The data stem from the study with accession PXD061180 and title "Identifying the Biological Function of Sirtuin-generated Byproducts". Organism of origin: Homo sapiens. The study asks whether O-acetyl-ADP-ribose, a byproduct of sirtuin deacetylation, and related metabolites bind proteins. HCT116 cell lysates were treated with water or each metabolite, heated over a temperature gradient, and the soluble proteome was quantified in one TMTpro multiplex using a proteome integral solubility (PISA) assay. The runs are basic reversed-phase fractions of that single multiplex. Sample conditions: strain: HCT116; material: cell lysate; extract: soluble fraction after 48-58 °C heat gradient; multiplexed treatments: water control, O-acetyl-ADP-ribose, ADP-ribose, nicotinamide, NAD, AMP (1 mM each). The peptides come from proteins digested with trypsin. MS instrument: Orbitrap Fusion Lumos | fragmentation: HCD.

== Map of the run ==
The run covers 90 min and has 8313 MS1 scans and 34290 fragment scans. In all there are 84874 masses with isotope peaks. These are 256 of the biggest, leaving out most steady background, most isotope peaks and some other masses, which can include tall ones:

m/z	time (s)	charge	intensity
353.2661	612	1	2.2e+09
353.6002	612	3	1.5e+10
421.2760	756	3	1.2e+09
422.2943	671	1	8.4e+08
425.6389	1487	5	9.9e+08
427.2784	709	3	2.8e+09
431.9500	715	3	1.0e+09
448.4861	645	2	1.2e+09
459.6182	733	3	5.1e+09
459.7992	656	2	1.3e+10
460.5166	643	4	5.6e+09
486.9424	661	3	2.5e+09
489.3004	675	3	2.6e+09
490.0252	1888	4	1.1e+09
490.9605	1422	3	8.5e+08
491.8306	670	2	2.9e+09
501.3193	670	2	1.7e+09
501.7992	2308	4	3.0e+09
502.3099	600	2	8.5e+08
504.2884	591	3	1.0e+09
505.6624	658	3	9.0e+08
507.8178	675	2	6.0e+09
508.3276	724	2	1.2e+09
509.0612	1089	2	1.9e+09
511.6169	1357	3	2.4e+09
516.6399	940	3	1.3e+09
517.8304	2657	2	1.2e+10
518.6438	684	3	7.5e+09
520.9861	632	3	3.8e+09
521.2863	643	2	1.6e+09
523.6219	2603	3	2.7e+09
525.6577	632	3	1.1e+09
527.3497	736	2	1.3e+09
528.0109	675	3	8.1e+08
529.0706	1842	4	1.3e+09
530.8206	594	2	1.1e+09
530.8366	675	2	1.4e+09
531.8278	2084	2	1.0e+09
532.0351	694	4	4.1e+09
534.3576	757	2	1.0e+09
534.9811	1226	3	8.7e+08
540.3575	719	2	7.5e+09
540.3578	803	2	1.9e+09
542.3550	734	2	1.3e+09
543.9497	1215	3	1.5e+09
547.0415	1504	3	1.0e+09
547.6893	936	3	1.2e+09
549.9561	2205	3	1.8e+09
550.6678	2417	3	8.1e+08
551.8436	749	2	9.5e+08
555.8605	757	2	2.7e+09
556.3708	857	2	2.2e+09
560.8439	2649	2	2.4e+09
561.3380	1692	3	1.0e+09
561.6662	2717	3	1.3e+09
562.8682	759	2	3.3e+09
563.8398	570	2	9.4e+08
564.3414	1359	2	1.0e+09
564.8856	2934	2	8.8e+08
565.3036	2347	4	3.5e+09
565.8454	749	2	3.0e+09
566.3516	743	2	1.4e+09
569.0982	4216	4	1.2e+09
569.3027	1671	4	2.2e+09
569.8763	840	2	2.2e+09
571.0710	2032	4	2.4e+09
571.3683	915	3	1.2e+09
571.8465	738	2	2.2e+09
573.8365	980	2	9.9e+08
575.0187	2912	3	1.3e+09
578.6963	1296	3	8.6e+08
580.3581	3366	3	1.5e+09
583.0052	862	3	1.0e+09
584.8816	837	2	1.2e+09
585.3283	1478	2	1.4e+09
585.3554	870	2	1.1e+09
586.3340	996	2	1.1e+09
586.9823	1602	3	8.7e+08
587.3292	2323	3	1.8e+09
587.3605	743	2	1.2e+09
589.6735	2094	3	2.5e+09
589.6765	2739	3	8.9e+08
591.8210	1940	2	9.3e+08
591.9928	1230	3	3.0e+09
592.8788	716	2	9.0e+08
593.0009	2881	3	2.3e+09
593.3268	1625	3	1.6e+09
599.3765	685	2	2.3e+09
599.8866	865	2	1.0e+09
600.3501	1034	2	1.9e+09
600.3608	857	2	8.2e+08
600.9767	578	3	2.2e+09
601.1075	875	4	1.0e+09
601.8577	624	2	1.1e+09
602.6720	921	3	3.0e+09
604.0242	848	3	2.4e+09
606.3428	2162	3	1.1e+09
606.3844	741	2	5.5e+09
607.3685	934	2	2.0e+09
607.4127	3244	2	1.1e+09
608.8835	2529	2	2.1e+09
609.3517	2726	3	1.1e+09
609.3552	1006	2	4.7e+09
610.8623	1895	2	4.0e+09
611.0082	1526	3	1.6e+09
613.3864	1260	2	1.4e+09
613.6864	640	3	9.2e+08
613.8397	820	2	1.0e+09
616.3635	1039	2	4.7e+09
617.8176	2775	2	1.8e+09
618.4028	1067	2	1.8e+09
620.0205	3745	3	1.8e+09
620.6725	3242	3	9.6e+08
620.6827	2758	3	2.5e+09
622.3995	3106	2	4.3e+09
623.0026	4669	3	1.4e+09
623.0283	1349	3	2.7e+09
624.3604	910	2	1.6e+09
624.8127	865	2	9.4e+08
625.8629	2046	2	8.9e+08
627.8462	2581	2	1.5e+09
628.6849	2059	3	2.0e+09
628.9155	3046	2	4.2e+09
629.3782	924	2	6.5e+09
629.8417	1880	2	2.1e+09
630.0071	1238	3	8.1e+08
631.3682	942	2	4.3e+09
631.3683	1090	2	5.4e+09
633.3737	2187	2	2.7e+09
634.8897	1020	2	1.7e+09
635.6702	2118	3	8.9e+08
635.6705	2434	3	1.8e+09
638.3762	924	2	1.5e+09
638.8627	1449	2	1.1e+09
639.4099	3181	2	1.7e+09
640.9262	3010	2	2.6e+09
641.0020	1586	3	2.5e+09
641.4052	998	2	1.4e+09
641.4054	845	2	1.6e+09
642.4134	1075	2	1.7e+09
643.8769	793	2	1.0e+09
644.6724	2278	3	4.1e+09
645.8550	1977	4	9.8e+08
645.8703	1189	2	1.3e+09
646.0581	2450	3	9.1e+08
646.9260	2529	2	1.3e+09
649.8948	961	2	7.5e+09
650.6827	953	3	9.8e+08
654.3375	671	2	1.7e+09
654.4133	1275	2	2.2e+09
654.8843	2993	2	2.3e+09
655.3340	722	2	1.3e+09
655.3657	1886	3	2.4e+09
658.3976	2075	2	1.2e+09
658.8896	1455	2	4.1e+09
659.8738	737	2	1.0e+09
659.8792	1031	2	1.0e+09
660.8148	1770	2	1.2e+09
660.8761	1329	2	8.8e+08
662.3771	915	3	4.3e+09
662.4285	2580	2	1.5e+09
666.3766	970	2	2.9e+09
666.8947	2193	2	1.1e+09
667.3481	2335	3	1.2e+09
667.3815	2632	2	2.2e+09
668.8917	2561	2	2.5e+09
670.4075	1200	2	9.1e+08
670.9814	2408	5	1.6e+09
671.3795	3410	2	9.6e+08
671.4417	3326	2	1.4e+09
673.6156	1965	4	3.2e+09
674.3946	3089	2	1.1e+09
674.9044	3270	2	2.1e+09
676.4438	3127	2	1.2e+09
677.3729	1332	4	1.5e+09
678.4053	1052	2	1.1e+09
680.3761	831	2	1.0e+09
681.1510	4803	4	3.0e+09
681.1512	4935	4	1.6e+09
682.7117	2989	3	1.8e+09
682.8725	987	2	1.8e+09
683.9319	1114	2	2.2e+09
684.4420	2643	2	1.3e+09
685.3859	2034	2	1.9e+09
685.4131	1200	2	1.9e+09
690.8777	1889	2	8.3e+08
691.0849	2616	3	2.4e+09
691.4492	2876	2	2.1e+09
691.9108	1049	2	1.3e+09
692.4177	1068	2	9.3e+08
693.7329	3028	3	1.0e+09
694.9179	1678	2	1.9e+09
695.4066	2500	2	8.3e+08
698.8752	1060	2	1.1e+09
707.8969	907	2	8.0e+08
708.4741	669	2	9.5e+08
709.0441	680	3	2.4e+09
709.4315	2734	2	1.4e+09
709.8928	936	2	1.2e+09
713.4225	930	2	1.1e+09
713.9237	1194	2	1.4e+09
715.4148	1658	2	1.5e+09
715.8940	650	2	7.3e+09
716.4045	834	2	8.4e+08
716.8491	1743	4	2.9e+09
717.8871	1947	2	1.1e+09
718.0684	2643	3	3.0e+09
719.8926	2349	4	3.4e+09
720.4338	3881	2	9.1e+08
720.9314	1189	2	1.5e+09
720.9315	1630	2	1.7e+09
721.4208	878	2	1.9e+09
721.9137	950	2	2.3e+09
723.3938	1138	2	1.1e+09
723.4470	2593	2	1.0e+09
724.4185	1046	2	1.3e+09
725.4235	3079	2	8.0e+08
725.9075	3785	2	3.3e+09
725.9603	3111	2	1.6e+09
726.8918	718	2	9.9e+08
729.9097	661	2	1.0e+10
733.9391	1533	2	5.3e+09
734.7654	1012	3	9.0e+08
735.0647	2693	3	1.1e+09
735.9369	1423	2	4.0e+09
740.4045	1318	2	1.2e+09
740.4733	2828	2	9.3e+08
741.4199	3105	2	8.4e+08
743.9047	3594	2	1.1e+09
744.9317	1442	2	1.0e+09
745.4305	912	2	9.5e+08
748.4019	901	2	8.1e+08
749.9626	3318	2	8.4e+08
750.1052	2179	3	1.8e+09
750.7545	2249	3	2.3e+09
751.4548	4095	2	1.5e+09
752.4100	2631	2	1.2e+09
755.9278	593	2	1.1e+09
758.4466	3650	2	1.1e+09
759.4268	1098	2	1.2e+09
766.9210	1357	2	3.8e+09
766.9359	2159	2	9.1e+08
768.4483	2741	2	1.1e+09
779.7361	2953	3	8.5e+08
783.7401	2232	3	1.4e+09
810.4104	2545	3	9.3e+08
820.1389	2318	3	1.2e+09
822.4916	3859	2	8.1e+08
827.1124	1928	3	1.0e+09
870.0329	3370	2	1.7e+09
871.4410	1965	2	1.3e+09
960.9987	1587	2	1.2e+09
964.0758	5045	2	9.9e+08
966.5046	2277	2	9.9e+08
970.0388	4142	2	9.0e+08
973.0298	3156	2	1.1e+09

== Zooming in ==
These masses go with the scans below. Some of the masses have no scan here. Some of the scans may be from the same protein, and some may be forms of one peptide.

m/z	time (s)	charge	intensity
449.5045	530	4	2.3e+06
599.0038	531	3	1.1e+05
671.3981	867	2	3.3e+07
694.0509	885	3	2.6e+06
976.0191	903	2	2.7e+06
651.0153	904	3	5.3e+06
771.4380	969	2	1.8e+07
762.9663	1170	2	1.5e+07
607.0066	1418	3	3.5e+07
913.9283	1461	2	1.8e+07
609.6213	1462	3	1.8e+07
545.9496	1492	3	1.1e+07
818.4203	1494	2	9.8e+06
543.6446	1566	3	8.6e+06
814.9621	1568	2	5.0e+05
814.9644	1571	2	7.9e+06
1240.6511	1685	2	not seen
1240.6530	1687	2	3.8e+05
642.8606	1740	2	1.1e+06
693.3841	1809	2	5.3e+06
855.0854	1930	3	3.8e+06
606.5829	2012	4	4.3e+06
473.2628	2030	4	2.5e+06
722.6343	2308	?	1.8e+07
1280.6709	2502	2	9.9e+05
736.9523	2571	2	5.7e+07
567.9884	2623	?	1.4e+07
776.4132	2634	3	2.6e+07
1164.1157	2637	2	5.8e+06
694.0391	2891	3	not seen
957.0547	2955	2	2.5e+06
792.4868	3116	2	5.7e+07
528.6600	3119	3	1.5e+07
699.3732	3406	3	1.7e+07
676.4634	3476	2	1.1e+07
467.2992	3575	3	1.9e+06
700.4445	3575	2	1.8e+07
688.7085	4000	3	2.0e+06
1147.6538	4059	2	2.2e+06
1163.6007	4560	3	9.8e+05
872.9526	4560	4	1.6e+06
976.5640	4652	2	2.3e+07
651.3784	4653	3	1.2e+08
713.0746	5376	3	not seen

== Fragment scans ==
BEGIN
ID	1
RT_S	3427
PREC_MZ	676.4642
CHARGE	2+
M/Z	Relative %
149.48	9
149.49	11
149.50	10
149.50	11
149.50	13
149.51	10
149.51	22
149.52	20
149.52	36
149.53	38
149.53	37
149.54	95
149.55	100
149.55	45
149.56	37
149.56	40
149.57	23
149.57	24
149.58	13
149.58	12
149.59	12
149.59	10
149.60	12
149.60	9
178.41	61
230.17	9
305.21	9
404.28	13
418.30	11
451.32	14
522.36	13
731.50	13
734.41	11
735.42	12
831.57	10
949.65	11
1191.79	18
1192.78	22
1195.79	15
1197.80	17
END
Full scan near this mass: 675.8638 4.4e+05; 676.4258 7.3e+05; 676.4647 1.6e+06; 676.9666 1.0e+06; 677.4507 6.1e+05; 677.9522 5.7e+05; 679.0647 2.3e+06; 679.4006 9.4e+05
Ion assignments: -
Proposed sequence: unknown

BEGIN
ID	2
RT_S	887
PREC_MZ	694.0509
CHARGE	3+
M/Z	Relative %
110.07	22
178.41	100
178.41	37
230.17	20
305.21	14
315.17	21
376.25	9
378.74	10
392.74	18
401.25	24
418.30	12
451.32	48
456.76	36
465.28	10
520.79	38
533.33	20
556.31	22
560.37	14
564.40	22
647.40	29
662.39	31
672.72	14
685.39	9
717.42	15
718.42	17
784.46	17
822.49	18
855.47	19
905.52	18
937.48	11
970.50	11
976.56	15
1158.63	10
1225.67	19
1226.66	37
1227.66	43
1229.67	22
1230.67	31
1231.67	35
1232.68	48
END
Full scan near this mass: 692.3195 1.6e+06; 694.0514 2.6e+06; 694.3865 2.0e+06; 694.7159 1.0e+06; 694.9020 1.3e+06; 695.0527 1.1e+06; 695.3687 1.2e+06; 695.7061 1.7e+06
Ion assignments:
110.07  immonium H
305.21  whole tag
376.25  b(1)
392.74  b(5)++
451.32  y(1)
456.76  b(6)++
520.79  b(7)++
556.31  b(8)++
560.37  b(3)
564.40  y(2)
647.40  b(4)
672.72  parent-CH4SO+++
784.46  b(5)
822.49  y(4)
905.52  y(5)-CH4SO
976.56  y(6)-CH4SO
1232.68  y(8)-CH4SO
Proposed sequence: (+304.21)-AIASHQQAM(+15.99)EELK(+304.21) - confident, 99%

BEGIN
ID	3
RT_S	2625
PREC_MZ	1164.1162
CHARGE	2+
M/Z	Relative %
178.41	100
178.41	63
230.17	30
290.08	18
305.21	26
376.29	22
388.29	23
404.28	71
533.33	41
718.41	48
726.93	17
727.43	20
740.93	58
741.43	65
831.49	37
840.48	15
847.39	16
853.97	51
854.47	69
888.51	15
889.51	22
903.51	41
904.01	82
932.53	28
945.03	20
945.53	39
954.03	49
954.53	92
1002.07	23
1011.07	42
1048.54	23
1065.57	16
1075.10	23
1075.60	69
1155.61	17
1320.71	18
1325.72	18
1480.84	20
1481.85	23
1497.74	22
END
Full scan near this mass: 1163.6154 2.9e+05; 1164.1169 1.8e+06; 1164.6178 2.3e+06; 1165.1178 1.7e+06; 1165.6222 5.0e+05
Ion assignments:
290.08  y(2)-H2O
305.21  whole tag
376.29  a(1)
404.28  b(1)
533.33  b(2)
718.41  b(4)
740.93  b(8)++
741.43  b(8)++ isotope
831.49  b(5)
847.39  y(7)
853.97  b(10)++
854.47  b(10)++ isotope
888.51  b(6)
903.51  b(11)++
904.01  b(11)++ isotope
945.03  b(12)-H2O++
945.53  b(12)-H2O++ isotope
954.03  b(12)++
954.53  b(12)++ isotope
1048.54  b(7)
1075.10  b(14)++
1155.61  parent-NH3++
1480.84  b(8)
1481.85  b(8) isotope
Proposed sequence: (+304.21)-VEGQLGC(+57.02)K(+304.21)PEVTIEC(+57.02) - confident, 99%

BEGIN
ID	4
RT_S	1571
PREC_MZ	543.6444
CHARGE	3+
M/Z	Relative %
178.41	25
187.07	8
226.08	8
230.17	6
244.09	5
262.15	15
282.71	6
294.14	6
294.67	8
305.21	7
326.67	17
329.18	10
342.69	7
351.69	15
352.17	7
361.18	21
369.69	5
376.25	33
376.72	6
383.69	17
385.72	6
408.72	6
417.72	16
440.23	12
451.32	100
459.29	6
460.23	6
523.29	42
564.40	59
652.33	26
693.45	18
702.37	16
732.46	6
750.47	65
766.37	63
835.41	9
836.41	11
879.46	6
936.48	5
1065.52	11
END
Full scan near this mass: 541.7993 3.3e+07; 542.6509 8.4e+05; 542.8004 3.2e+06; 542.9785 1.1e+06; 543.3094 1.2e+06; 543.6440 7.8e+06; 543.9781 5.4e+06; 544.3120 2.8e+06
Ion assignments:
187.07  internal GE
226.08  internal EN-H2O
244.09  internal EN
282.71  y(2)++
305.21  whole tag
376.25  b(1)
451.32  y(1)
459.29  b(2)-CH4SO
523.29  b(2)
564.40  y(2)
652.33  b(3)
693.45  y(3)
702.37  b(4)-CH4SO
732.46  y(4)-H2O
750.47  y(4)
766.37  b(4)
879.46  b(5)
936.48  b(6)
1065.52  b(7)
Proposed sequence: (+304.21)-AM(+15.99)ENIGELK(+304.21) - confident, 99%

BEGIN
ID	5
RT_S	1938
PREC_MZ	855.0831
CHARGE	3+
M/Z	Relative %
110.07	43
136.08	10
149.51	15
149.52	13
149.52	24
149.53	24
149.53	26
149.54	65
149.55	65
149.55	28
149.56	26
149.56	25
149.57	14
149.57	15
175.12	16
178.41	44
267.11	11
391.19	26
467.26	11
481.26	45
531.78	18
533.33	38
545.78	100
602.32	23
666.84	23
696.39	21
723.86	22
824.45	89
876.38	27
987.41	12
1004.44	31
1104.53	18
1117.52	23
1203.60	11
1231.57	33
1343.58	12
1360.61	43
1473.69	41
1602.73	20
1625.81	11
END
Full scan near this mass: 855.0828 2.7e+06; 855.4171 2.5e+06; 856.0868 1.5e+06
Ion assignments:
110.07  immonium H
136.08  immonium Y
175.12  y(1)
267.11  internal HE
391.19  y(3)
481.26  b(5)++
533.33  b(2)
545.78  b(6)++
602.32  b(7)++
666.84  b(8)++
696.39  b(3)
723.86  b(9)++
824.45  b(4)
876.38  y(7)
987.41  y(8)-NH3
1004.44  y(8)
1117.52  y(9)
1231.57  y(10)
1343.58  y(11)-NH3
1360.61  y(11)
1473.69  y(12)
1602.73  y(13)
Proposed sequence: (+304.21)-LDYQHEIENLQNQQDSER - confident, 99%

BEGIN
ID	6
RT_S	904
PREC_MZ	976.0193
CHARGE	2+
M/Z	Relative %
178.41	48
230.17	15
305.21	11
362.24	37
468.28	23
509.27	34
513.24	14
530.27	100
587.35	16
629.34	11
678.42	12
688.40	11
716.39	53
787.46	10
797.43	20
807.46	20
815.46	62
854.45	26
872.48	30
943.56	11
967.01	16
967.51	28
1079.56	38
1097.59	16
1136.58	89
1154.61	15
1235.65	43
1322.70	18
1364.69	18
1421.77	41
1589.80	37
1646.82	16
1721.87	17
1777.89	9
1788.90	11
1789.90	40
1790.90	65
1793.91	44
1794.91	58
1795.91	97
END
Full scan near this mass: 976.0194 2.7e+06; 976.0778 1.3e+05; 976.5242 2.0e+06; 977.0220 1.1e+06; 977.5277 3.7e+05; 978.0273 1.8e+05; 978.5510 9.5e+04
Ion assignments:
305.21  whole tag
362.24  b(1)
509.27  internal PAVPSG
513.24  y(6)-NH3
530.27  y(6)
587.35  b(3)
629.34  y(7)
688.40  a(4)
716.39  b(4)
787.46  a(5)
797.43  y(9)
815.46  b(5)
854.45  y(10)
872.48  b(6)
967.01  parent-H2O++
967.51  parent-NH3++
1079.56  y(12)
1097.59  b(8)
1136.58  y(13)
1154.61  b(9)
1235.65  y(14)
1322.70  b(11)
1364.69  y(15)
1421.77  b(12)
1589.80  y(17)
Proposed sequence: (+304.21)-GPQEVGPQGPAVPSGGGR - confident, 99%

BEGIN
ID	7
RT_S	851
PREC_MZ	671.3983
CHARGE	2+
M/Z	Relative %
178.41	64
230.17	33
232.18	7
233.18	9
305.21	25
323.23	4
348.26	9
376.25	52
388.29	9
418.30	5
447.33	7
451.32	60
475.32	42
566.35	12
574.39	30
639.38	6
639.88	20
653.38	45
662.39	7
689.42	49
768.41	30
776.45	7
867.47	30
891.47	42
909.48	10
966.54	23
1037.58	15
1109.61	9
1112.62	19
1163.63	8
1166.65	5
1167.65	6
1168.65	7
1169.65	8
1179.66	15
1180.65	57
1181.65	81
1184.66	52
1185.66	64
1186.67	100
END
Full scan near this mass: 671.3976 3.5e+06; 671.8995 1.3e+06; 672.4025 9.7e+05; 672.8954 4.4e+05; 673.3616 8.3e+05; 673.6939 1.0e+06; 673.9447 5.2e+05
Ion assignments:
305.21  whole tag
348.26  a(1)
376.25  b(1)
447.33  a(2)
451.32  y(1)
475.32  b(2)
566.35  y(2)
574.39  b(3)
653.38  y(3)
662.39  parent-H2O++
689.42  b(4)
768.41  y(4)
776.45  b(5)
867.47  y(5)
891.47  b(6)
966.54  y(6)
Proposed sequence: (+304.21)-AVVDSDK(+304.21) - confident, 99%

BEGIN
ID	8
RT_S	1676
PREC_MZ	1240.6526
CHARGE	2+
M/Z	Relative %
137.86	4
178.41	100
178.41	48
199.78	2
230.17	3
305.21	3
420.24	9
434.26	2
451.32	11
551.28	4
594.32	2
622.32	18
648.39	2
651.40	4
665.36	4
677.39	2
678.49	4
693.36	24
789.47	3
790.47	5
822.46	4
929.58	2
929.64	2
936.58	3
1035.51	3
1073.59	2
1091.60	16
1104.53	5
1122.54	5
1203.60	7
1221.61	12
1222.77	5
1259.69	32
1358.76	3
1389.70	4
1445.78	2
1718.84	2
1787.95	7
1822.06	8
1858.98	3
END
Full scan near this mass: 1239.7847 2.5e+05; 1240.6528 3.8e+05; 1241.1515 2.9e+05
Ion assignments:
305.21  whole tag
420.24  b(1)
451.32  y(1)
551.28  b(2)
594.32  a(3)
622.32  b(3)
651.40  y(3)
665.36  a(4)
693.36  b(4)
822.46  y(5)
1035.51  b(8)
1073.59  y(8)-H2O
1091.60  y(8)
1104.53  b(9)-H2O
1122.54  b(9)
1203.60  b(10)-H2O
1221.61  b(10)
1259.69  y(10)
1358.76  y(11)
1389.70  b(12)
1445.78  y(12)
1787.95  y(16)
1858.98  y(17)
Proposed sequence: (+304.21)-DMAAPGTSSVPAPTAGNAEK(+304.21) - confident, 99%

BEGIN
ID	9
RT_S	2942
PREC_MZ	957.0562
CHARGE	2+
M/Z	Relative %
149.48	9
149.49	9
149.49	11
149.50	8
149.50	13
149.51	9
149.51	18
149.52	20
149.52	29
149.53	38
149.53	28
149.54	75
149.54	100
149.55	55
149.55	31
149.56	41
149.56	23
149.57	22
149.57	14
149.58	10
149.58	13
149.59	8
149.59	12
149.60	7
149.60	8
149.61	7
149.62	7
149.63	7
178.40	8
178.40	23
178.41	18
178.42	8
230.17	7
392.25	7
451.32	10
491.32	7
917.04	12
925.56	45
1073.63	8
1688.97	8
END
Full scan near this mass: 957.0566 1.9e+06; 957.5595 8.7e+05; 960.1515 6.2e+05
Ion assignments:
392.25  b(1)
451.32  y(1)
491.32  b(2)
1073.63  b(7)
Proposed sequence: (+304.21)-SVLNNQLLEM(+15.99)K(+304.21) - fairly confident, 90%

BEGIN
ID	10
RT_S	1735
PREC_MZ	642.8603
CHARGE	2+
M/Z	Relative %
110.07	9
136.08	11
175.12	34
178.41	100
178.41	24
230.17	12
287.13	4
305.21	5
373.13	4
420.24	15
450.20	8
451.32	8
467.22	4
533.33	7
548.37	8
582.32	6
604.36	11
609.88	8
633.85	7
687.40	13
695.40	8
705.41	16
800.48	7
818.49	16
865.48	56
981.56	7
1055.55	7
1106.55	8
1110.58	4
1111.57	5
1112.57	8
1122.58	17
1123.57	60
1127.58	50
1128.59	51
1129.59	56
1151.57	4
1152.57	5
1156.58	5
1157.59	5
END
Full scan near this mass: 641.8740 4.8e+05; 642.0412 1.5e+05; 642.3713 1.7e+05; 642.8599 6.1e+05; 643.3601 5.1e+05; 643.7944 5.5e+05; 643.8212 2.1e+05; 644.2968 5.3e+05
Ion assignments:
136.08  immonium Y
175.12  y(1)
287.13  y(2)-NH3
305.21  whole tag
420.24  b(1)
450.20  y(3)-NH3
467.22  y(3)
533.33  b(2)
604.36  b(3)
633.85  parent-H2O++
687.40  b(4)-H2O
705.41  b(4)
800.48  b(5)-H2O
818.49  b(5)
865.48  y(7)
981.56  b(6)
Proposed sequence: (+304.21)-DLATIYER - confident, 99%

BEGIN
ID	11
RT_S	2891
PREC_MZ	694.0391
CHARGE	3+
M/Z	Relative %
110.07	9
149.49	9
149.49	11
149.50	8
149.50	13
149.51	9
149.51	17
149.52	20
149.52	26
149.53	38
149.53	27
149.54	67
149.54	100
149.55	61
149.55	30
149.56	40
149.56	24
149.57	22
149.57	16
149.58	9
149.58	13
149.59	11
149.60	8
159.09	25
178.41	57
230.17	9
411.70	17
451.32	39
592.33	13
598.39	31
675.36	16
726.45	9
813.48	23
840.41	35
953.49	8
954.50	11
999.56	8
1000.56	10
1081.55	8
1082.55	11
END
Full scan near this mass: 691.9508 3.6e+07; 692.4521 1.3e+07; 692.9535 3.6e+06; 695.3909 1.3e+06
Ion assignments:
159.09  immonium W
451.32  y(1)
592.33  b(3)
598.39  y(2)
675.36  b(4)-H2O
726.45  y(3)
813.48  y(4)
840.41  b(5)
953.49  b(6)
999.56  y(5)
1000.56  y(5) isotope
1081.55  b(7)
Proposed sequence: (+304.21)-TGETM(+15.99)IQWSQFK(+304.21) - confident, 99%

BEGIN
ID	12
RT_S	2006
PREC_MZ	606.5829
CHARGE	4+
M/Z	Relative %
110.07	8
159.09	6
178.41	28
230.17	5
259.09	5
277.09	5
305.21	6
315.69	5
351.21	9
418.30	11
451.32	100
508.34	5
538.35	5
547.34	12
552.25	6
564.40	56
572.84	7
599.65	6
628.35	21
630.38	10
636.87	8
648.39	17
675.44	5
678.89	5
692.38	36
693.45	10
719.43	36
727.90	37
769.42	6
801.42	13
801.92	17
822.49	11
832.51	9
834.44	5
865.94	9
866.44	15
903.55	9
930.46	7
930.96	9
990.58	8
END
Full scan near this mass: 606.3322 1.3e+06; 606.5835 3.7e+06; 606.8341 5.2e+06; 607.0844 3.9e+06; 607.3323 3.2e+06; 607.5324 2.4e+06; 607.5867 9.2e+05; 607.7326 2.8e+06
Against scan 2, the neutral mass is about 343.17 Da heavier. Shared peaks include scan 2's y(1), y(2) and y(4). Moved by the same mass, divided by the ion's charge: that scan's b(1) to 719.43 (b(4) here), b(3) to 903.55 (b(6) here), b(4) to 990.58 (b(7) here), b(6)++ to 628.35 (b(9)++ here), b(7)++ to 692.38 (b(10)++ here).
Ion assignments:
110.07  immonium H
259.09  internal EE
277.09  internal M(+15.99)E
305.21  whole tag
418.30  b(1)
451.32  y(1)
547.34  b(2)
564.40  y(2)
628.35  b(9)++
630.38  b(3)-H2O
648.39  b(3)
675.44  y(3)-H2O
692.38  b(10)++
693.45  y(3)
719.43  b(4)
727.90  b(11)++
801.42  b(12)++
801.92  b(12)++ isotope
822.49  y(4)
832.51  b(5)
865.94  b(13)++
866.44  b(13)++ isotope
903.55  b(6)
930.46  b(14)++
930.96  b(14)++ isotope
990.58  b(7)
Proposed sequence: (+304.21)-LETAIASHQQAM(+15.99)EELK(+304.21) - confident, 99%

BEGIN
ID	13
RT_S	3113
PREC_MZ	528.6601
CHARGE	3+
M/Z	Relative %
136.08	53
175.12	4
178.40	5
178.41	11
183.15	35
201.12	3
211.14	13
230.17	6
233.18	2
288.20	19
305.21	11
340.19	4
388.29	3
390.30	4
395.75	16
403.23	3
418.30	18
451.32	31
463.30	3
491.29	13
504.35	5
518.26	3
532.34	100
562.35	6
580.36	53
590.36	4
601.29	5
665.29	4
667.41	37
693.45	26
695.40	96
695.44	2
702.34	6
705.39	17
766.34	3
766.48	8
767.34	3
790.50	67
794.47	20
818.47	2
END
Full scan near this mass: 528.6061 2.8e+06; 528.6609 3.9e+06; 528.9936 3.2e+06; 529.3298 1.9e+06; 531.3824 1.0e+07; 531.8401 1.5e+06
Ion assignments:
136.08  immonium Y
183.15  internal PL-CO
211.14  internal PL
305.21  whole tag
340.19  internal PLE
390.30  a(1)
395.75  y(4)++
418.30  b(1)
451.32  y(1)
504.35  a(2)
532.34  b(2)
562.35  y(2)-H2O
580.36  y(2)
667.41  a(3)
693.45  y(3)
695.40  b(3)
766.48  a(4)
790.50  y(4)
794.47  b(4)
Proposed sequence: (+304.21)-LNYVPLEK(+304.21) - confident, 99%

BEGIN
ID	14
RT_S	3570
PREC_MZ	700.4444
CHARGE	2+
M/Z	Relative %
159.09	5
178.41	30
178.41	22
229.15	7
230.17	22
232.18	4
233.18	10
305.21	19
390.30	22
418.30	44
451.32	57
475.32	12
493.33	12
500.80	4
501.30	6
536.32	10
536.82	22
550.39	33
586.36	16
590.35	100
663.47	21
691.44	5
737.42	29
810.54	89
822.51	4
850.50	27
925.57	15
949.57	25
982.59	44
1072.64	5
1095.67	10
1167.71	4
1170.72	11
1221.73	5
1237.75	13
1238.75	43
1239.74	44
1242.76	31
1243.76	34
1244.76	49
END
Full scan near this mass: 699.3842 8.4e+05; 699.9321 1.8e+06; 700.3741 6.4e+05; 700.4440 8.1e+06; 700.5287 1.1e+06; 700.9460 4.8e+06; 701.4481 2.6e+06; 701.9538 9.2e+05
Ion assignments:
305.21  whole tag
390.30  a(1)
418.30  b(1)
451.32  y(1)
475.32  b(2)
550.39  y(2)
590.35  b(3)
663.47  y(3)
691.44  parent-H2O++
737.42  b(4)
810.54  y(4)
822.51  a(5)
850.50  b(5)
925.57  y(5)
949.57  b(6)
982.59  y(6)
Proposed sequence: (+304.21)-IGN(+0.98)FIVK(+304.21) - confident, 99%

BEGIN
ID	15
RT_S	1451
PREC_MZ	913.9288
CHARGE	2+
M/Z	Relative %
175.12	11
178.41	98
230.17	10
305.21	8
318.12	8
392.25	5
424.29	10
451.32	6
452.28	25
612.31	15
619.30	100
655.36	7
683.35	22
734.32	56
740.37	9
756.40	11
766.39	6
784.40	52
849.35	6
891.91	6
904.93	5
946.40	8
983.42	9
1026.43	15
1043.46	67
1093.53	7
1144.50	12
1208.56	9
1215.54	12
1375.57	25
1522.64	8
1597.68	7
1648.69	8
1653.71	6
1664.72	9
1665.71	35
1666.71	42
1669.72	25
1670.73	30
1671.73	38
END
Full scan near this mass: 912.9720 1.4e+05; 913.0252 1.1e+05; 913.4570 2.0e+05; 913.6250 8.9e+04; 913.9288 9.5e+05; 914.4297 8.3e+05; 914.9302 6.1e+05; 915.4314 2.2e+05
Ion assignments:
175.12  y(1)
305.21  whole tag
318.12  y(2)-NH3
424.29  a(1)
452.28  b(1)
612.31  b(2)
619.30  y(5)
655.36  a(3)
683.35  b(3)
734.32  y(6)
756.40  a(4)
766.39  b(4)-H2O
784.40  b(4)
849.35  y(7)
904.93  parent-H2O++
946.40  y(8)
1026.43  y(9)-NH3
1043.46  y(9)
1093.53  b(7)
1144.50  y(10)
1208.56  b(8)
1215.54  y(11)
1375.57  y(12)
Proposed sequence: (+304.21)-FC(+57.02)ATPPDDGNLC(+57.02)R - confident, 99%

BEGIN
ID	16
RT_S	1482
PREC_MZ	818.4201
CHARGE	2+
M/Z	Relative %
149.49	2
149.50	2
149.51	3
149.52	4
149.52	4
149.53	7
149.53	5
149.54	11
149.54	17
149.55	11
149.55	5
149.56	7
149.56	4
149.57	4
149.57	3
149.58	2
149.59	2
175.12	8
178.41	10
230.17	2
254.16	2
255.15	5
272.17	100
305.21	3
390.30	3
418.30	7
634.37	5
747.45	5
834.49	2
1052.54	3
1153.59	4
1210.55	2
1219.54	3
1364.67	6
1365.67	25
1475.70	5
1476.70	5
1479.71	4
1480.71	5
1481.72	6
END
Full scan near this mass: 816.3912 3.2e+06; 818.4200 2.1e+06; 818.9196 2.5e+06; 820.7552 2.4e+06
Ion assignments:
175.12  y(1)
254.16  y(2)-H2O
255.15  y(2)-NH3
272.17  y(2)
305.21  whole tag
390.30  a(1)
418.30  b(1)
634.37  b(3)
834.49  b(5)
1364.67  b(10)
Proposed sequence: (+304.21)-ISELSGC(+57.02)TPDPR - confident, 99%

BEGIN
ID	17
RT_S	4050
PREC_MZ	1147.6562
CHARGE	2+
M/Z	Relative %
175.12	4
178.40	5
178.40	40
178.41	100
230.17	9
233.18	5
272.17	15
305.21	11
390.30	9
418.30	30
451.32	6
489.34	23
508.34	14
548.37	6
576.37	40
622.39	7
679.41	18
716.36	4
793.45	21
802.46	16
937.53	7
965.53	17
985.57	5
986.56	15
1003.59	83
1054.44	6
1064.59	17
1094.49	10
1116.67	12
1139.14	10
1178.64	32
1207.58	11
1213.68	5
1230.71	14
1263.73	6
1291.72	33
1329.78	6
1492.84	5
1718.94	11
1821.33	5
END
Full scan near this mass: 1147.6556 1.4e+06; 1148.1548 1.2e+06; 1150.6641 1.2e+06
Ion assignments:
305.21  whole tag
390.30  a(1)
418.30  b(1)
451.32  y(1)
489.34  b(2)
508.34  y(2)
548.37  a(3)
576.37  b(3)
622.39  y(3)
679.41  y(4)
716.36  internal PEYVNL
793.45  y(5)
802.46  b(5)
937.53  a(6)
965.53  b(6)
986.56  y(7)-NH3
1003.59  y(7)
1064.59  b(7)
1116.67  y(8)
1139.14  parent-NH3++
1178.64  b(8)
1213.68  y(9)-NH3
1230.71  y(9)
1263.73  a(9)
1291.72  b(9)
1329.78  y(10)
1492.84  y(11)
1718.94  y(13)
Proposed sequence: (+304.21)-LASPEYVNLPINGNGK(+304.21) - confident, 99%

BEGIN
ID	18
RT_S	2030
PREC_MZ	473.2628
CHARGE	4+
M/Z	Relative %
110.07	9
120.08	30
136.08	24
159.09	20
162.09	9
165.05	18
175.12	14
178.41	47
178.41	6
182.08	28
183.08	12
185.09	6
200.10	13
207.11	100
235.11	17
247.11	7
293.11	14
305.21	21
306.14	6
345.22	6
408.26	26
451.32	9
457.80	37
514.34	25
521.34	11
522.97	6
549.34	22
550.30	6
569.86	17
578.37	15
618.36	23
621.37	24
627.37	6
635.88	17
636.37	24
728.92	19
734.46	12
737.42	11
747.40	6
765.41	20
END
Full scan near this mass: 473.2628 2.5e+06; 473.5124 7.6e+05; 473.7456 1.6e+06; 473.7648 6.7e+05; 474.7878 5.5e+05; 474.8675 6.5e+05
Ion assignments:
110.07  immonium H
120.08  immonium F
159.09  immonium W
175.12  y(1)
200.10  internal AQ
207.11  a(2)
235.11  b(2)
305.21  whole tag
306.14  b(3)
408.26  y(4)++
457.80  y(5)++
514.34  y(6)++
569.86  y(7)-NH3++
578.37  y(7)++
627.37  y(8)-NH3++
635.88  y(8)++
728.92  y(9)++
Proposed sequence: SFAQWDQLVAHK(+304.21)R - confident, 99%

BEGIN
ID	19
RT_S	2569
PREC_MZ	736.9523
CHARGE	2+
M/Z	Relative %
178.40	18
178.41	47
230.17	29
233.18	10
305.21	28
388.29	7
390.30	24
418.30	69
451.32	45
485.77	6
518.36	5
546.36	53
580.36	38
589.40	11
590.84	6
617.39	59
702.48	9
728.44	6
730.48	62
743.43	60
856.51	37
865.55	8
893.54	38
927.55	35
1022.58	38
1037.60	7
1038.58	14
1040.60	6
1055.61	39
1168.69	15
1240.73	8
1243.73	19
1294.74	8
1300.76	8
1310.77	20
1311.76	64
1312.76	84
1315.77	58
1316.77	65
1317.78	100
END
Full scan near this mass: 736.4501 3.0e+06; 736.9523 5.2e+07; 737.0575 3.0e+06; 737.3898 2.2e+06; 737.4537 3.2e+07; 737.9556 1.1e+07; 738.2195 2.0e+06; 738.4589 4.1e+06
Ion assignments:
305.21  whole tag
390.30  a(1)
418.30  b(1)
451.32  y(1)
518.36  a(2)
546.36  b(2)
580.36  y(2)
589.40  a(3)
617.39  b(3)
702.48  a(4)
728.44  parent-NH3++
730.48  b(4)
743.43  y(3)
856.51  y(4)
865.55  a(5)
893.54  b(5)
927.55  y(5)
1022.58  b(6)
1037.60  y(6)-H2O
1038.58  y(6)-NH3
1055.61  y(6)
Proposed sequence: (+304.21)-LQALYEK(+304.21) - confident, 99%

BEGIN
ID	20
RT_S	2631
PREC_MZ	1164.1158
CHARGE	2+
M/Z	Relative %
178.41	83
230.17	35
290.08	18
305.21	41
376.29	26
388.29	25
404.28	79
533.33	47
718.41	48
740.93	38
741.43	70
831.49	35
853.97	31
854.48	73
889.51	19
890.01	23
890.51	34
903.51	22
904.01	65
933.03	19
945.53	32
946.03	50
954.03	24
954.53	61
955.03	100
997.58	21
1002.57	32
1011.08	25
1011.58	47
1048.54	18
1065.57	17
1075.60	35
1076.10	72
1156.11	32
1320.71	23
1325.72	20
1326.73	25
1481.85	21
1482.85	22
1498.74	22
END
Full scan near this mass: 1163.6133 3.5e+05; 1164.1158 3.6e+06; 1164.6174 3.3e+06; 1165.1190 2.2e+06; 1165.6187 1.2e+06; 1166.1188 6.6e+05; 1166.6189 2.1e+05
The same precursor as scan 3 and at about the same time. The peaks in common include scan 3's b(2), b(4), b(5), b(7), b(8)++, b(10)++, b(11)++ and b(12)++.
Ion assignments:
290.08  y(2)-H2O
305.21  whole tag
376.29  a(1)
404.28  b(1)
533.33  b(2)
718.41  b(4)
740.93  b(8)++
831.49  b(5)
853.97  b(10)++
903.51  b(11)++
954.03  b(12)++
1048.54  b(7)
Proposed sequence: (+304.21)-VEGQLGC(+57.02)K(+304.21)PEVTIEC(+57.02) - confident, 99%

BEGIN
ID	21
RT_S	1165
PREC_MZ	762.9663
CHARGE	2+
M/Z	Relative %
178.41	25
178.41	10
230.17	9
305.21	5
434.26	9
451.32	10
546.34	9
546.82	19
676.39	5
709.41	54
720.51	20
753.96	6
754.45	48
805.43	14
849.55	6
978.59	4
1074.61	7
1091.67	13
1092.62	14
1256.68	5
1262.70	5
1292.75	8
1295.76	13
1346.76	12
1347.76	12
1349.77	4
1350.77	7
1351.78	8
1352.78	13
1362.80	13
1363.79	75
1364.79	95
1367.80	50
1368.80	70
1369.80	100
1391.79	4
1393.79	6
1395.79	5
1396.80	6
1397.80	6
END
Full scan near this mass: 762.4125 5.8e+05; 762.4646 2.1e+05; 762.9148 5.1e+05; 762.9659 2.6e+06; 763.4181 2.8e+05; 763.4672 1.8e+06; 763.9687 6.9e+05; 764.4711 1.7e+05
Ion assignments:
305.21  whole tag
434.26  b(1)
451.32  y(1)
546.34  y(6)++
676.39  b(3)
720.51  y(3)
753.96  parent-H2O++
754.45  parent-NH3++
805.43  b(4)
849.55  y(4)
978.59  y(5)
1074.61  b(6)
1091.67  y(6)
Proposed sequence: (+304.21)-ELEELRK(+304.21) - leaning, 75%; else (+304.21)-ELEEIRK(+304.21) - doubtful, 20%

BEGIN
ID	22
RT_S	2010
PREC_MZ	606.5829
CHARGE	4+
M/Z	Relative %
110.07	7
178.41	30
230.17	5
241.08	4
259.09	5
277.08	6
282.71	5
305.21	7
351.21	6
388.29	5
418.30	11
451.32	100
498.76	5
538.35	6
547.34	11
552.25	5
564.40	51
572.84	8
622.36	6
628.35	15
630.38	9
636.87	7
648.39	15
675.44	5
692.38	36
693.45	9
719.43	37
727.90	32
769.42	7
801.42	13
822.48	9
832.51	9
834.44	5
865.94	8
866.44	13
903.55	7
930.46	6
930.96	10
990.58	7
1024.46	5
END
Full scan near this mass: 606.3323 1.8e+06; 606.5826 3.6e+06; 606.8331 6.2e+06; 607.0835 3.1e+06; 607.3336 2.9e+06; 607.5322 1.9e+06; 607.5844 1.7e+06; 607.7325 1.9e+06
Same precursor as scan 12 and at about the same time. Shared peaks include scan 12's b(11)++, b(12)++, b(13)++, b(14)++, y(1), y(2), y(3) and y(4).
Ion assignments:
110.07  immonium H
241.08  internal EE-H2O
259.09  internal EE
277.08  internal M(+15.99)E
282.71  y(2)++
305.21  whole tag
418.30  b(1)
451.32  y(1)
547.34  b(2)
564.40  y(2)
628.35  b(9)++
630.38  b(3)-H2O
648.39  b(3)
675.44  y(3)-H2O
692.38  b(10)++
693.45  y(3)
719.43  b(4)
727.90  b(11)++
801.42  b(12)++
822.48  y(4)
832.51  b(5)
865.94  b(13)++
866.44  b(13)++ isotope
903.55  b(6)
930.46  b(14)++
930.96  b(14)++ isotope
990.58  b(7)
Proposed sequence: (+304.21)-LETAIASHQQAM(+15.99)EELK(+304.21) - confident, 99%

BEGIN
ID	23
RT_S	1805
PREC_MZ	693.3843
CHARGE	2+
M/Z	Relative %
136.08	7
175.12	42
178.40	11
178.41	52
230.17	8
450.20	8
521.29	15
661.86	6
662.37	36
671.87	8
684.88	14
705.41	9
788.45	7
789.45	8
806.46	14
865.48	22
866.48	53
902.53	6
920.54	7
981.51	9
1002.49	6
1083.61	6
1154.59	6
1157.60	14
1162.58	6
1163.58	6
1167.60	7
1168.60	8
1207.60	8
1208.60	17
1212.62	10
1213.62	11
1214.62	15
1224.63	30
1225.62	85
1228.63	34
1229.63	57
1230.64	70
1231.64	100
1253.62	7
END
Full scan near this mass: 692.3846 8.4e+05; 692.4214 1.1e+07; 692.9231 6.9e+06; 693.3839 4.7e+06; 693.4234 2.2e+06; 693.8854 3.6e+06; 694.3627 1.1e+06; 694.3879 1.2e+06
Against scan 10, this peptide measures about 101.05 Da heavier. Recurring here: that scan's y(1) and y(7). Moved by the same mass: that scan's b(1) to 521.29 (b(2) here), b(3) to 705.41 (b(4) here), b(4) to 806.46 (b(5) here).
Ion assignments:
136.08  immonium Y
175.12  y(1)
450.20  y(3)-NH3
521.29  b(2)
705.41  b(4)
788.45  b(5)-H2O
806.46  b(5)
865.48  y(7)
Proposed sequence: (+304.21)-TDLATIYER - confident, 99%

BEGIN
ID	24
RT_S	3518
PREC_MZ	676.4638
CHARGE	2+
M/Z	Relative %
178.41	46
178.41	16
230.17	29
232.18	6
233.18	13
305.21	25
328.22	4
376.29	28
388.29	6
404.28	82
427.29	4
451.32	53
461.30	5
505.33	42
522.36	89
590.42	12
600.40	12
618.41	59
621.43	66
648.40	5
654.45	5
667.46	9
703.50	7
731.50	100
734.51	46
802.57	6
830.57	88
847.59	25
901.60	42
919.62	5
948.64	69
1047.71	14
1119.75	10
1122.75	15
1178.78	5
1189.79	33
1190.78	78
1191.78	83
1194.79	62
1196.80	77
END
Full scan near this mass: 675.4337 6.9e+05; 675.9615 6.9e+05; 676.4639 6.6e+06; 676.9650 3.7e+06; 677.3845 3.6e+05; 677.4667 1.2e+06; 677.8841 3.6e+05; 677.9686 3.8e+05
Ion assignments:
305.21  whole tag
328.22  internal TLL
376.29  a(1)
404.28  b(1)
427.29  internal TLLV
451.32  y(1)
505.33  b(2)
522.36  y(2)
590.42  a(3)
600.40  b(3)-H2O
618.41  b(3)
621.43  y(3)
667.46  parent-H2O++
703.50  a(4)
731.50  b(4)
734.51  y(4)
802.57  a(5)
830.57  b(5)
847.59  y(5)
901.60  b(6)
948.64  y(6)
Proposed sequence: (+304.21)-VTLLVAK(+304.21) - confident, 99%

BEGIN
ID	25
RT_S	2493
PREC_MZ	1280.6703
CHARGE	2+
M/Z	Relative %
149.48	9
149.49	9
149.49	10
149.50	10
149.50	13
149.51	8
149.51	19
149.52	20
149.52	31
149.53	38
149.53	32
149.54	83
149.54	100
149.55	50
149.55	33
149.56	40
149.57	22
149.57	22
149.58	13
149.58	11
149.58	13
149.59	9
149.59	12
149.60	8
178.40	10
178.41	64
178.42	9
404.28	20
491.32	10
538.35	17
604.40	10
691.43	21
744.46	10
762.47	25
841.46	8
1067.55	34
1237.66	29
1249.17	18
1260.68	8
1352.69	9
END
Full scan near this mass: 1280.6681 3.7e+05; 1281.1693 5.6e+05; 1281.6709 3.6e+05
Ion assignments:
404.28  b(1)
491.32  b(2)
538.35  y(2)
604.40  b(3)
691.43  b(4)
744.46  b(5)-H2O
762.47  b(5)
841.46  y(5)
1067.55  y(7)
1237.66  y(9)
1352.69  y(10)
Proposed sequence: (+304.21)-VSLSAPM(+15.99)TTN(+0.98)GLPESTDSK(+304.21) - confident, 98%

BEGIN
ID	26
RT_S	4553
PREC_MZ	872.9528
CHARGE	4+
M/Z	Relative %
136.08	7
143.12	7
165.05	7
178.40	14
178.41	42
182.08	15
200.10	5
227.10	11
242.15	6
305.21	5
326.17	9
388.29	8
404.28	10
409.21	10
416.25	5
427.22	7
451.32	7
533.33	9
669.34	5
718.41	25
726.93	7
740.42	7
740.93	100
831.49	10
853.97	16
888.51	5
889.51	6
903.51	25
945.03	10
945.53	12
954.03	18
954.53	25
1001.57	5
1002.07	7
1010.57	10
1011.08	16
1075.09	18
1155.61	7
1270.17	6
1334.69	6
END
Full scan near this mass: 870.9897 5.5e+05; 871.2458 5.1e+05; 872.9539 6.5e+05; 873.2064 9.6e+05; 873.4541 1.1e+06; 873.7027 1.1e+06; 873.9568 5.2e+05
Relative to scan 3, this peptide measures about 1161.56 Da heavier. Recurring here: scan 3's b(4), b(5), b(6), b(8)++, b(10)++, b(11)++, b(12)++ and b(14)++.
Ion assignments:
136.08  immonium Y
182.08  y(1)
200.10  internal QA
227.10  internal PE
242.15  internal QL
305.21  whole tag
326.17  internal PEV
404.28  b(1)
427.22  internal PEVT
533.33  b(2)
669.34  internal PEVTIE
718.41  b(4)
740.93  b(8)++
831.49  b(5)
853.97  b(10)++
888.51  b(6)
889.51  b(6) isotope
903.51  b(11)++
945.03  b(12)-H2O++
945.53  b(12)-H2O++ isotope
954.03  b(12)++
954.53  b(12)++ isotope
1001.57  b(13)-H2O++
1002.07  b(13)-H2O++ isotope
1010.57  b(13)++
1011.08  b(13)++ isotope
1075.09  b(14)++
Proposed sequence: (+304.21)-VEGQLGC(+57.02)K(+304.21)PEVTIEC(+57.02)TGAEASIQAGIY - fairly confident, 90%

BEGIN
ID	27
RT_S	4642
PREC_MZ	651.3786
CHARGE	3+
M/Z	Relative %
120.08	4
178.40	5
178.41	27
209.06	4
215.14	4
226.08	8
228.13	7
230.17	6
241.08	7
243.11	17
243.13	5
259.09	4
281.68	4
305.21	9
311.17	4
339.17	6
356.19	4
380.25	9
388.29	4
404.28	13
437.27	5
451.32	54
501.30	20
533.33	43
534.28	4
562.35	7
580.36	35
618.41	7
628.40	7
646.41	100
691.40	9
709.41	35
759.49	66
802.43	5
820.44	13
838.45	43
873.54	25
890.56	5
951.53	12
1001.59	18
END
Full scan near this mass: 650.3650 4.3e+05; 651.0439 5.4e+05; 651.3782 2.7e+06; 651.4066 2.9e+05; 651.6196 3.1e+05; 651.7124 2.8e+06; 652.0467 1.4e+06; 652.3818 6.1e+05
Ion assignments:
215.14  internal EL-CO
228.13  internal LN
241.08  internal EE-H2O
243.11  internal NQ
243.13  internal EL
259.09  internal EE
281.68  y(2)-H2O++
305.21  whole tag
356.19  internal LNQ
404.28  b(1)
451.32  y(1)
533.33  b(2)
562.35  y(2)-H2O
580.36  y(2)
618.41  a(3)
628.40  b(3)-H2O
646.41  b(3)
691.40  y(3)-H2O
709.41  y(3)
759.49  b(4)
820.44  y(4)-H2O
838.45  y(4)
873.54  b(5)
951.53  y(5)
1001.59  b(6)
Proposed sequence: (+304.21)-VELLNQLEEEK(+304.21) - confident, 99%

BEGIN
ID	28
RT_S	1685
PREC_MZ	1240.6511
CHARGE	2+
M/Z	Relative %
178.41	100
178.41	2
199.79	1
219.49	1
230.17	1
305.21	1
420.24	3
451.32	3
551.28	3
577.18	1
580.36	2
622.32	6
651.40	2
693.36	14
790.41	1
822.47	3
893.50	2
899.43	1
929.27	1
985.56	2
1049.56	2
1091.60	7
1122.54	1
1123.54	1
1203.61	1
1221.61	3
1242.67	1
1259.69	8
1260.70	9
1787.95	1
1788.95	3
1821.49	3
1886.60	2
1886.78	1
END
Same precursor as scan 8 and at about the same time. Shared peaks include scan 8's b(9), b(10), y(1), y(3), y(5), y(8), y(10) and y(16).
Ion assignments:
305.21  whole tag
420.24  b(1)
451.32  y(1)
551.28  b(2)
580.36  y(2)
622.32  b(3)
651.40  y(3)
693.36  b(4)
790.41  b(5)
822.47  y(5)
893.50  y(6)
1091.60  y(8)
1122.54  b(9)
1123.54  b(9) isotope
1203.61  b(10)-H2O
1221.61  b(10)
1242.67  y(10)-NH3
1259.69  y(10)
1260.70  y(10) isotope
1787.95  y(16)
Proposed sequence: (+304.21)-DMAAPGTSSVPAPTAGNAEK(+304.21) - confident, 99%

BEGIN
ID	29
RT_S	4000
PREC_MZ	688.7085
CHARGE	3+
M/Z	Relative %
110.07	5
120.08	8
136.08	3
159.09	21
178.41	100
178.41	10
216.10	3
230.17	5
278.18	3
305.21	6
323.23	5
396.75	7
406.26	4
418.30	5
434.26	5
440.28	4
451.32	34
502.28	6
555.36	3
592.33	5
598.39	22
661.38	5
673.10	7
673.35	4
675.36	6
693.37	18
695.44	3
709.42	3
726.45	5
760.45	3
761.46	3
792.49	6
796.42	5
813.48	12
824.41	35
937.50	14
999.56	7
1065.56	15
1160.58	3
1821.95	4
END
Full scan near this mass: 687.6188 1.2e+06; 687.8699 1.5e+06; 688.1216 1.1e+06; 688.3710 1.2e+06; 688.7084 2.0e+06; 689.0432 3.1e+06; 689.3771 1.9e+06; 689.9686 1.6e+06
Compared with scan 11, the neutral mass is about 15.99 Da lighter. Shared peaks include scan 11's b(3), y(1), y(2), y(3), y(4) and y(5). Moved by the same mass: scan 11's b(5) to 824.41, b(6) to 937.50, b(7) to 1065.56.
Ion assignments:
120.08  immonium F
159.09  immonium W
216.10  internal SQ
305.21  whole tag
406.26  b(1)
451.32  y(1)
592.33  b(3)
598.39  y(2)
675.36  b(4)-H2O
693.37  b(4)
709.42  y(3)-NH3
726.45  y(3)
796.42  a(5)
813.48  y(4)
824.41  b(5)
937.50  b(6)
999.56  y(5)
1065.56  b(7)
Proposed sequence: (+304.21)-TGETMIQWSQFK(+304.21) - confident, 99%

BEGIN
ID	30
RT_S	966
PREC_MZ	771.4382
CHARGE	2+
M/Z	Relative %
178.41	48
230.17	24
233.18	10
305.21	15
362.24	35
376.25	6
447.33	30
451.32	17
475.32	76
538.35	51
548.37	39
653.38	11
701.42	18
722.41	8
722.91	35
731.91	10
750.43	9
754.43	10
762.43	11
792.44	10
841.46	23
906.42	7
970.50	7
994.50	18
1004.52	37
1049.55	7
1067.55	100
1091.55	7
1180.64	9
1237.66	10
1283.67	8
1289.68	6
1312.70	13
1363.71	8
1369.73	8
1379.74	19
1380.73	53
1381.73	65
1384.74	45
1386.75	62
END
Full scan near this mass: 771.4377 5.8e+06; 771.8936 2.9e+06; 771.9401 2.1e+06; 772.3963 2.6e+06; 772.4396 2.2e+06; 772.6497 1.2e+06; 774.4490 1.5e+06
Against scan 25, this peptide measures about 1018.46 Da lighter. Shared peaks include that scan's y(2), y(5) and y(7).
Ion assignments:
305.21  whole tag
362.24  b(1)
447.33  a(2)
451.32  y(1)
475.32  b(2)
538.35  y(2)
653.38  y(3)
701.42  b(4)
754.43  y(4)
762.43  parent-H2O++
841.46  y(5)
970.50  y(6)
1004.52  b(7)
1049.55  y(7)-H2O
1067.55  y(7)
1091.55  b(8)
1180.64  y(8)
Proposed sequence: (+304.21)-GLPESTDSK(+304.21) - confident, 99%

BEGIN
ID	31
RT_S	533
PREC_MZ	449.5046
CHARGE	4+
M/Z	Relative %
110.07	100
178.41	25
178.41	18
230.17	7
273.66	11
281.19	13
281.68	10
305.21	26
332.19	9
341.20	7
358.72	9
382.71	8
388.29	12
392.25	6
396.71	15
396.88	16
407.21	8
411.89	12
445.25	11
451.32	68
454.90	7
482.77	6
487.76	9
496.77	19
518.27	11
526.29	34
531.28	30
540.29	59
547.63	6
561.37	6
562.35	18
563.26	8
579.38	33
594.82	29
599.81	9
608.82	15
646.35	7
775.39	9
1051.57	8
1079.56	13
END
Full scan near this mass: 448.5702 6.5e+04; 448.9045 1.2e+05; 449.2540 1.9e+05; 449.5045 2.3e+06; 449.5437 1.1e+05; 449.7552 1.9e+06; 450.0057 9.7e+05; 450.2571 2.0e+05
Ion assignments:
110.07  immonium H
281.68  y(2)-NH3++
305.21  whole tag
332.19  b(3)++
358.72  y(3)++
392.25  b(1)
396.71  b(4)++
445.25  parent-NH3++++
451.32  y(1)
487.76  b(6)-H2O++
496.77  b(6)++
531.28  b(7)-H2O++
540.29  b(7)++
561.37  y(2)-H2O
562.35  y(2)-NH3
579.38  y(2)
599.81  b(8)-H2O++
608.82  b(8)++
646.35  b(3)-NH3
775.39  b(4)-NH3
1051.57  a(7)
1079.56  b(7)
Proposed sequence: (+304.21)-SRDEVTSHQK(+304.21) - confident, 99%

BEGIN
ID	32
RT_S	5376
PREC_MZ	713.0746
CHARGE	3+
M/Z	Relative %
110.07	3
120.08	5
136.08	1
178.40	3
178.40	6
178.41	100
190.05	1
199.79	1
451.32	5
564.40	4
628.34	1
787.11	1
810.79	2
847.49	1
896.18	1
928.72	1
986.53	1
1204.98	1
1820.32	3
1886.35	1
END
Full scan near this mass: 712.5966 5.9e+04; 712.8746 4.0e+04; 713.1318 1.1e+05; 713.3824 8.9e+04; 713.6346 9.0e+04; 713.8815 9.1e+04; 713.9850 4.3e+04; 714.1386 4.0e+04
Ion assignments: -
Proposed sequence: unassigned

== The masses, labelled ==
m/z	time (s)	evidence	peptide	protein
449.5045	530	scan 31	(+304.21)-SRDEVTSHQK(+304.21)	CLIP1
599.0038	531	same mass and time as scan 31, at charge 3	(+304.21)-SRDEVTSHQK(+304.21)	CLIP1
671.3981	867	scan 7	(+304.21)-AVVDSDK(+304.21)	DDX46
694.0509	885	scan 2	(+304.21)-AIASHQQAM(+15.99)EELK(+304.21)	CLIP1
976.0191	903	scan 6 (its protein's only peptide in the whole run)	(+304.21)-GPQEVGPQGPAVPSGGGR	CHTF18 (rests on one peptide)
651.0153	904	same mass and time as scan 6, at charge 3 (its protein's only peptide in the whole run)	(+304.21)-GPQEVGPQGPAVPSGGGR	CHTF18 (rests on one peptide)
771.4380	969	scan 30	(+304.21)-GLPESTDSK(+304.21)	PPP4R2
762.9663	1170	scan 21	(+304.21)-ELEELRK(+304.21) (I or L uncertain)	CLIP1 (or a close relative)
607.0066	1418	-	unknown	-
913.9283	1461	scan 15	(+304.21)-FC(+57.02)ATPPDDGNLC(+57.02)R	SORD
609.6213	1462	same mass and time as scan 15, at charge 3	(+304.21)-FC(+57.02)ATPPDDGNLC(+57.02)R	SORD
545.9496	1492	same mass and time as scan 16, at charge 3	(+304.21)-ISELSGC(+57.02)TPDPR	L2HGDH
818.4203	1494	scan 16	(+304.21)-ISELSGC(+57.02)TPDPR	L2HGDH
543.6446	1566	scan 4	(+304.21)-AM(+15.99)ENIGELK(+304.21)	DDX46
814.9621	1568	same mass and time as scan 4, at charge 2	(+304.21)-AM(+15.99)ENIGELK(+304.21)	DDX46
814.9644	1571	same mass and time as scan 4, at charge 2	(+304.21)-AM(+15.99)ENIGELK(+304.21)	DDX46
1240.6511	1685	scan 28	(+304.21)-DMAAPGTSSVPAPTAGNAEK(+304.21)	DDX46
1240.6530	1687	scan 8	(+304.21)-DMAAPGTSSVPAPTAGNAEK(+304.21)	DDX46
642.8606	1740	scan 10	(+304.21)-DLATIYER	ATP6V1B2 (or a close relative)
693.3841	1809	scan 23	(+304.21)-TDLATIYER	ATP6V1B2 (or a close relative)
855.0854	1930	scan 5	(+304.21)-LDYQHEIENLQNQQDSER	CLIP1
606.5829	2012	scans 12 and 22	(+304.21)-LETAIASHQQAM(+15.99)EELK(+304.21)	CLIP1
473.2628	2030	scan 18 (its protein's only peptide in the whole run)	SFAQWDQLVAHK(+304.21)R	REPIN1 (rests on one peptide)
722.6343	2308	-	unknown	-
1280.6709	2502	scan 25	(+304.21)-VSLSAPM(+15.99)TTN(+0.98)GLPESTDSK(+304.21)	PPP4R2
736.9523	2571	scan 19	(+304.21)-LQALYEK(+304.21)	L2HGDH
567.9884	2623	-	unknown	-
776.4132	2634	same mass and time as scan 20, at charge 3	(+304.21)-VEGQLGC(+57.02)K(+304.21)PEVTIEC(+57.02)	SORD
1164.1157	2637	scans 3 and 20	(+304.21)-VEGQLGC(+57.02)K(+304.21)PEVTIEC(+57.02)	SORD
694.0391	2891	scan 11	(+304.21)-TGETM(+15.99)IQWSQFK(+304.21)	PPP4R2
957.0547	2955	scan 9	(+304.21)-SVLNNQLLEM(+15.99)K(+304.21)	CLIP1
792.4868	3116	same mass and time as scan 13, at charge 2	(+304.21)-LNYVPLEK(+304.21)	DDX46
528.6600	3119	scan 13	(+304.21)-LNYVPLEK(+304.21)	DDX46
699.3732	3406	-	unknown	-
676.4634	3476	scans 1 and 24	(+304.21)-VTLLVAK(+304.21)	SORD
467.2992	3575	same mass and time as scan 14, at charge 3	(+304.21)-IGN(+0.98)FIVK(+304.21)	SORD
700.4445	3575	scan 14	(+304.21)-IGN(+0.98)FIVK(+304.21)	SORD
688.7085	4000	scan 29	(+304.21)-TGETMIQWSQFK(+304.21)	PPP4R2
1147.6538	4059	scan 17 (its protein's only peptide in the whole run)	(+304.21)-LASPEYVNLPINGNGK(+304.21)	GSTP1 (rests on one peptide)
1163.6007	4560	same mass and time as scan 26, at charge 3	(+304.21)-VEGQLGC(+57.02)K(+304.21)PEVTIEC(+57.02)TGAEASIQAGIY	SORD
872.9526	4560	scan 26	(+304.21)-VEGQLGC(+57.02)K(+304.21)PEVTIEC(+57.02)TGAEASIQAGIY	SORD
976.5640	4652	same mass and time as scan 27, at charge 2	(+304.21)-VELLNQLEEEK(+304.21)	CLIP1
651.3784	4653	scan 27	(+304.21)-VELLNQLEEEK(+304.21)	CLIP1
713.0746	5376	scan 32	unknown	-

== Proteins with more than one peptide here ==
- Scans 2, 5, 9, 12, 21, 22, 27 and 31: 7 peptides of CAP-Gly domain-containing linker protein 1 (CLIP1, P30622). These scans cover residues 425-435, 627-642, 668-685, 1071-1077, 1189-1198 and 1204-1214 of its 1438 residues. 1 of the peptides could also come from a close relative.
- Scans 3, 14, 15, 20, 24 and 26: 5 peptides of Sorbitol dehydrogenase (SORD, Q00796). These scans cover residues 57-63, 119-131, 187-193 and 236-262 of its 357 residues.
- Scans 4, 7, 8, 13 and 28: 4 peptides of Probable ATP-dependent RNA helicase DDX46 (DDX46, Q7L014). These scans cover residues 178-186, 273-279, 829-848 and 908-915 of its 1031 residues.
- Scans 10 and 23: 2 peptides of V-type proton ATPase subunit B, brain isoform (ATP6V1B2, P21281). These scans cover residues 329-337 of its 511 residues. Each could also come from a close relative.
- Scans 11, 25, 29 and 30: 3 peptides of Serine/threonine-protein phosphatase 4 regulatory subunit 2 (PPP4R2, Q9NY27). These scans cover residues 35-46 and 182-200 of its 417 residues.
- Scans 16 and 19: 2 peptides of L-2-hydroxyglutarate dehydrogenase, mitochondrial (L2HGDH, Q9H9P8). These scans cover residues 149-155 and 266-277 of its 463 residues.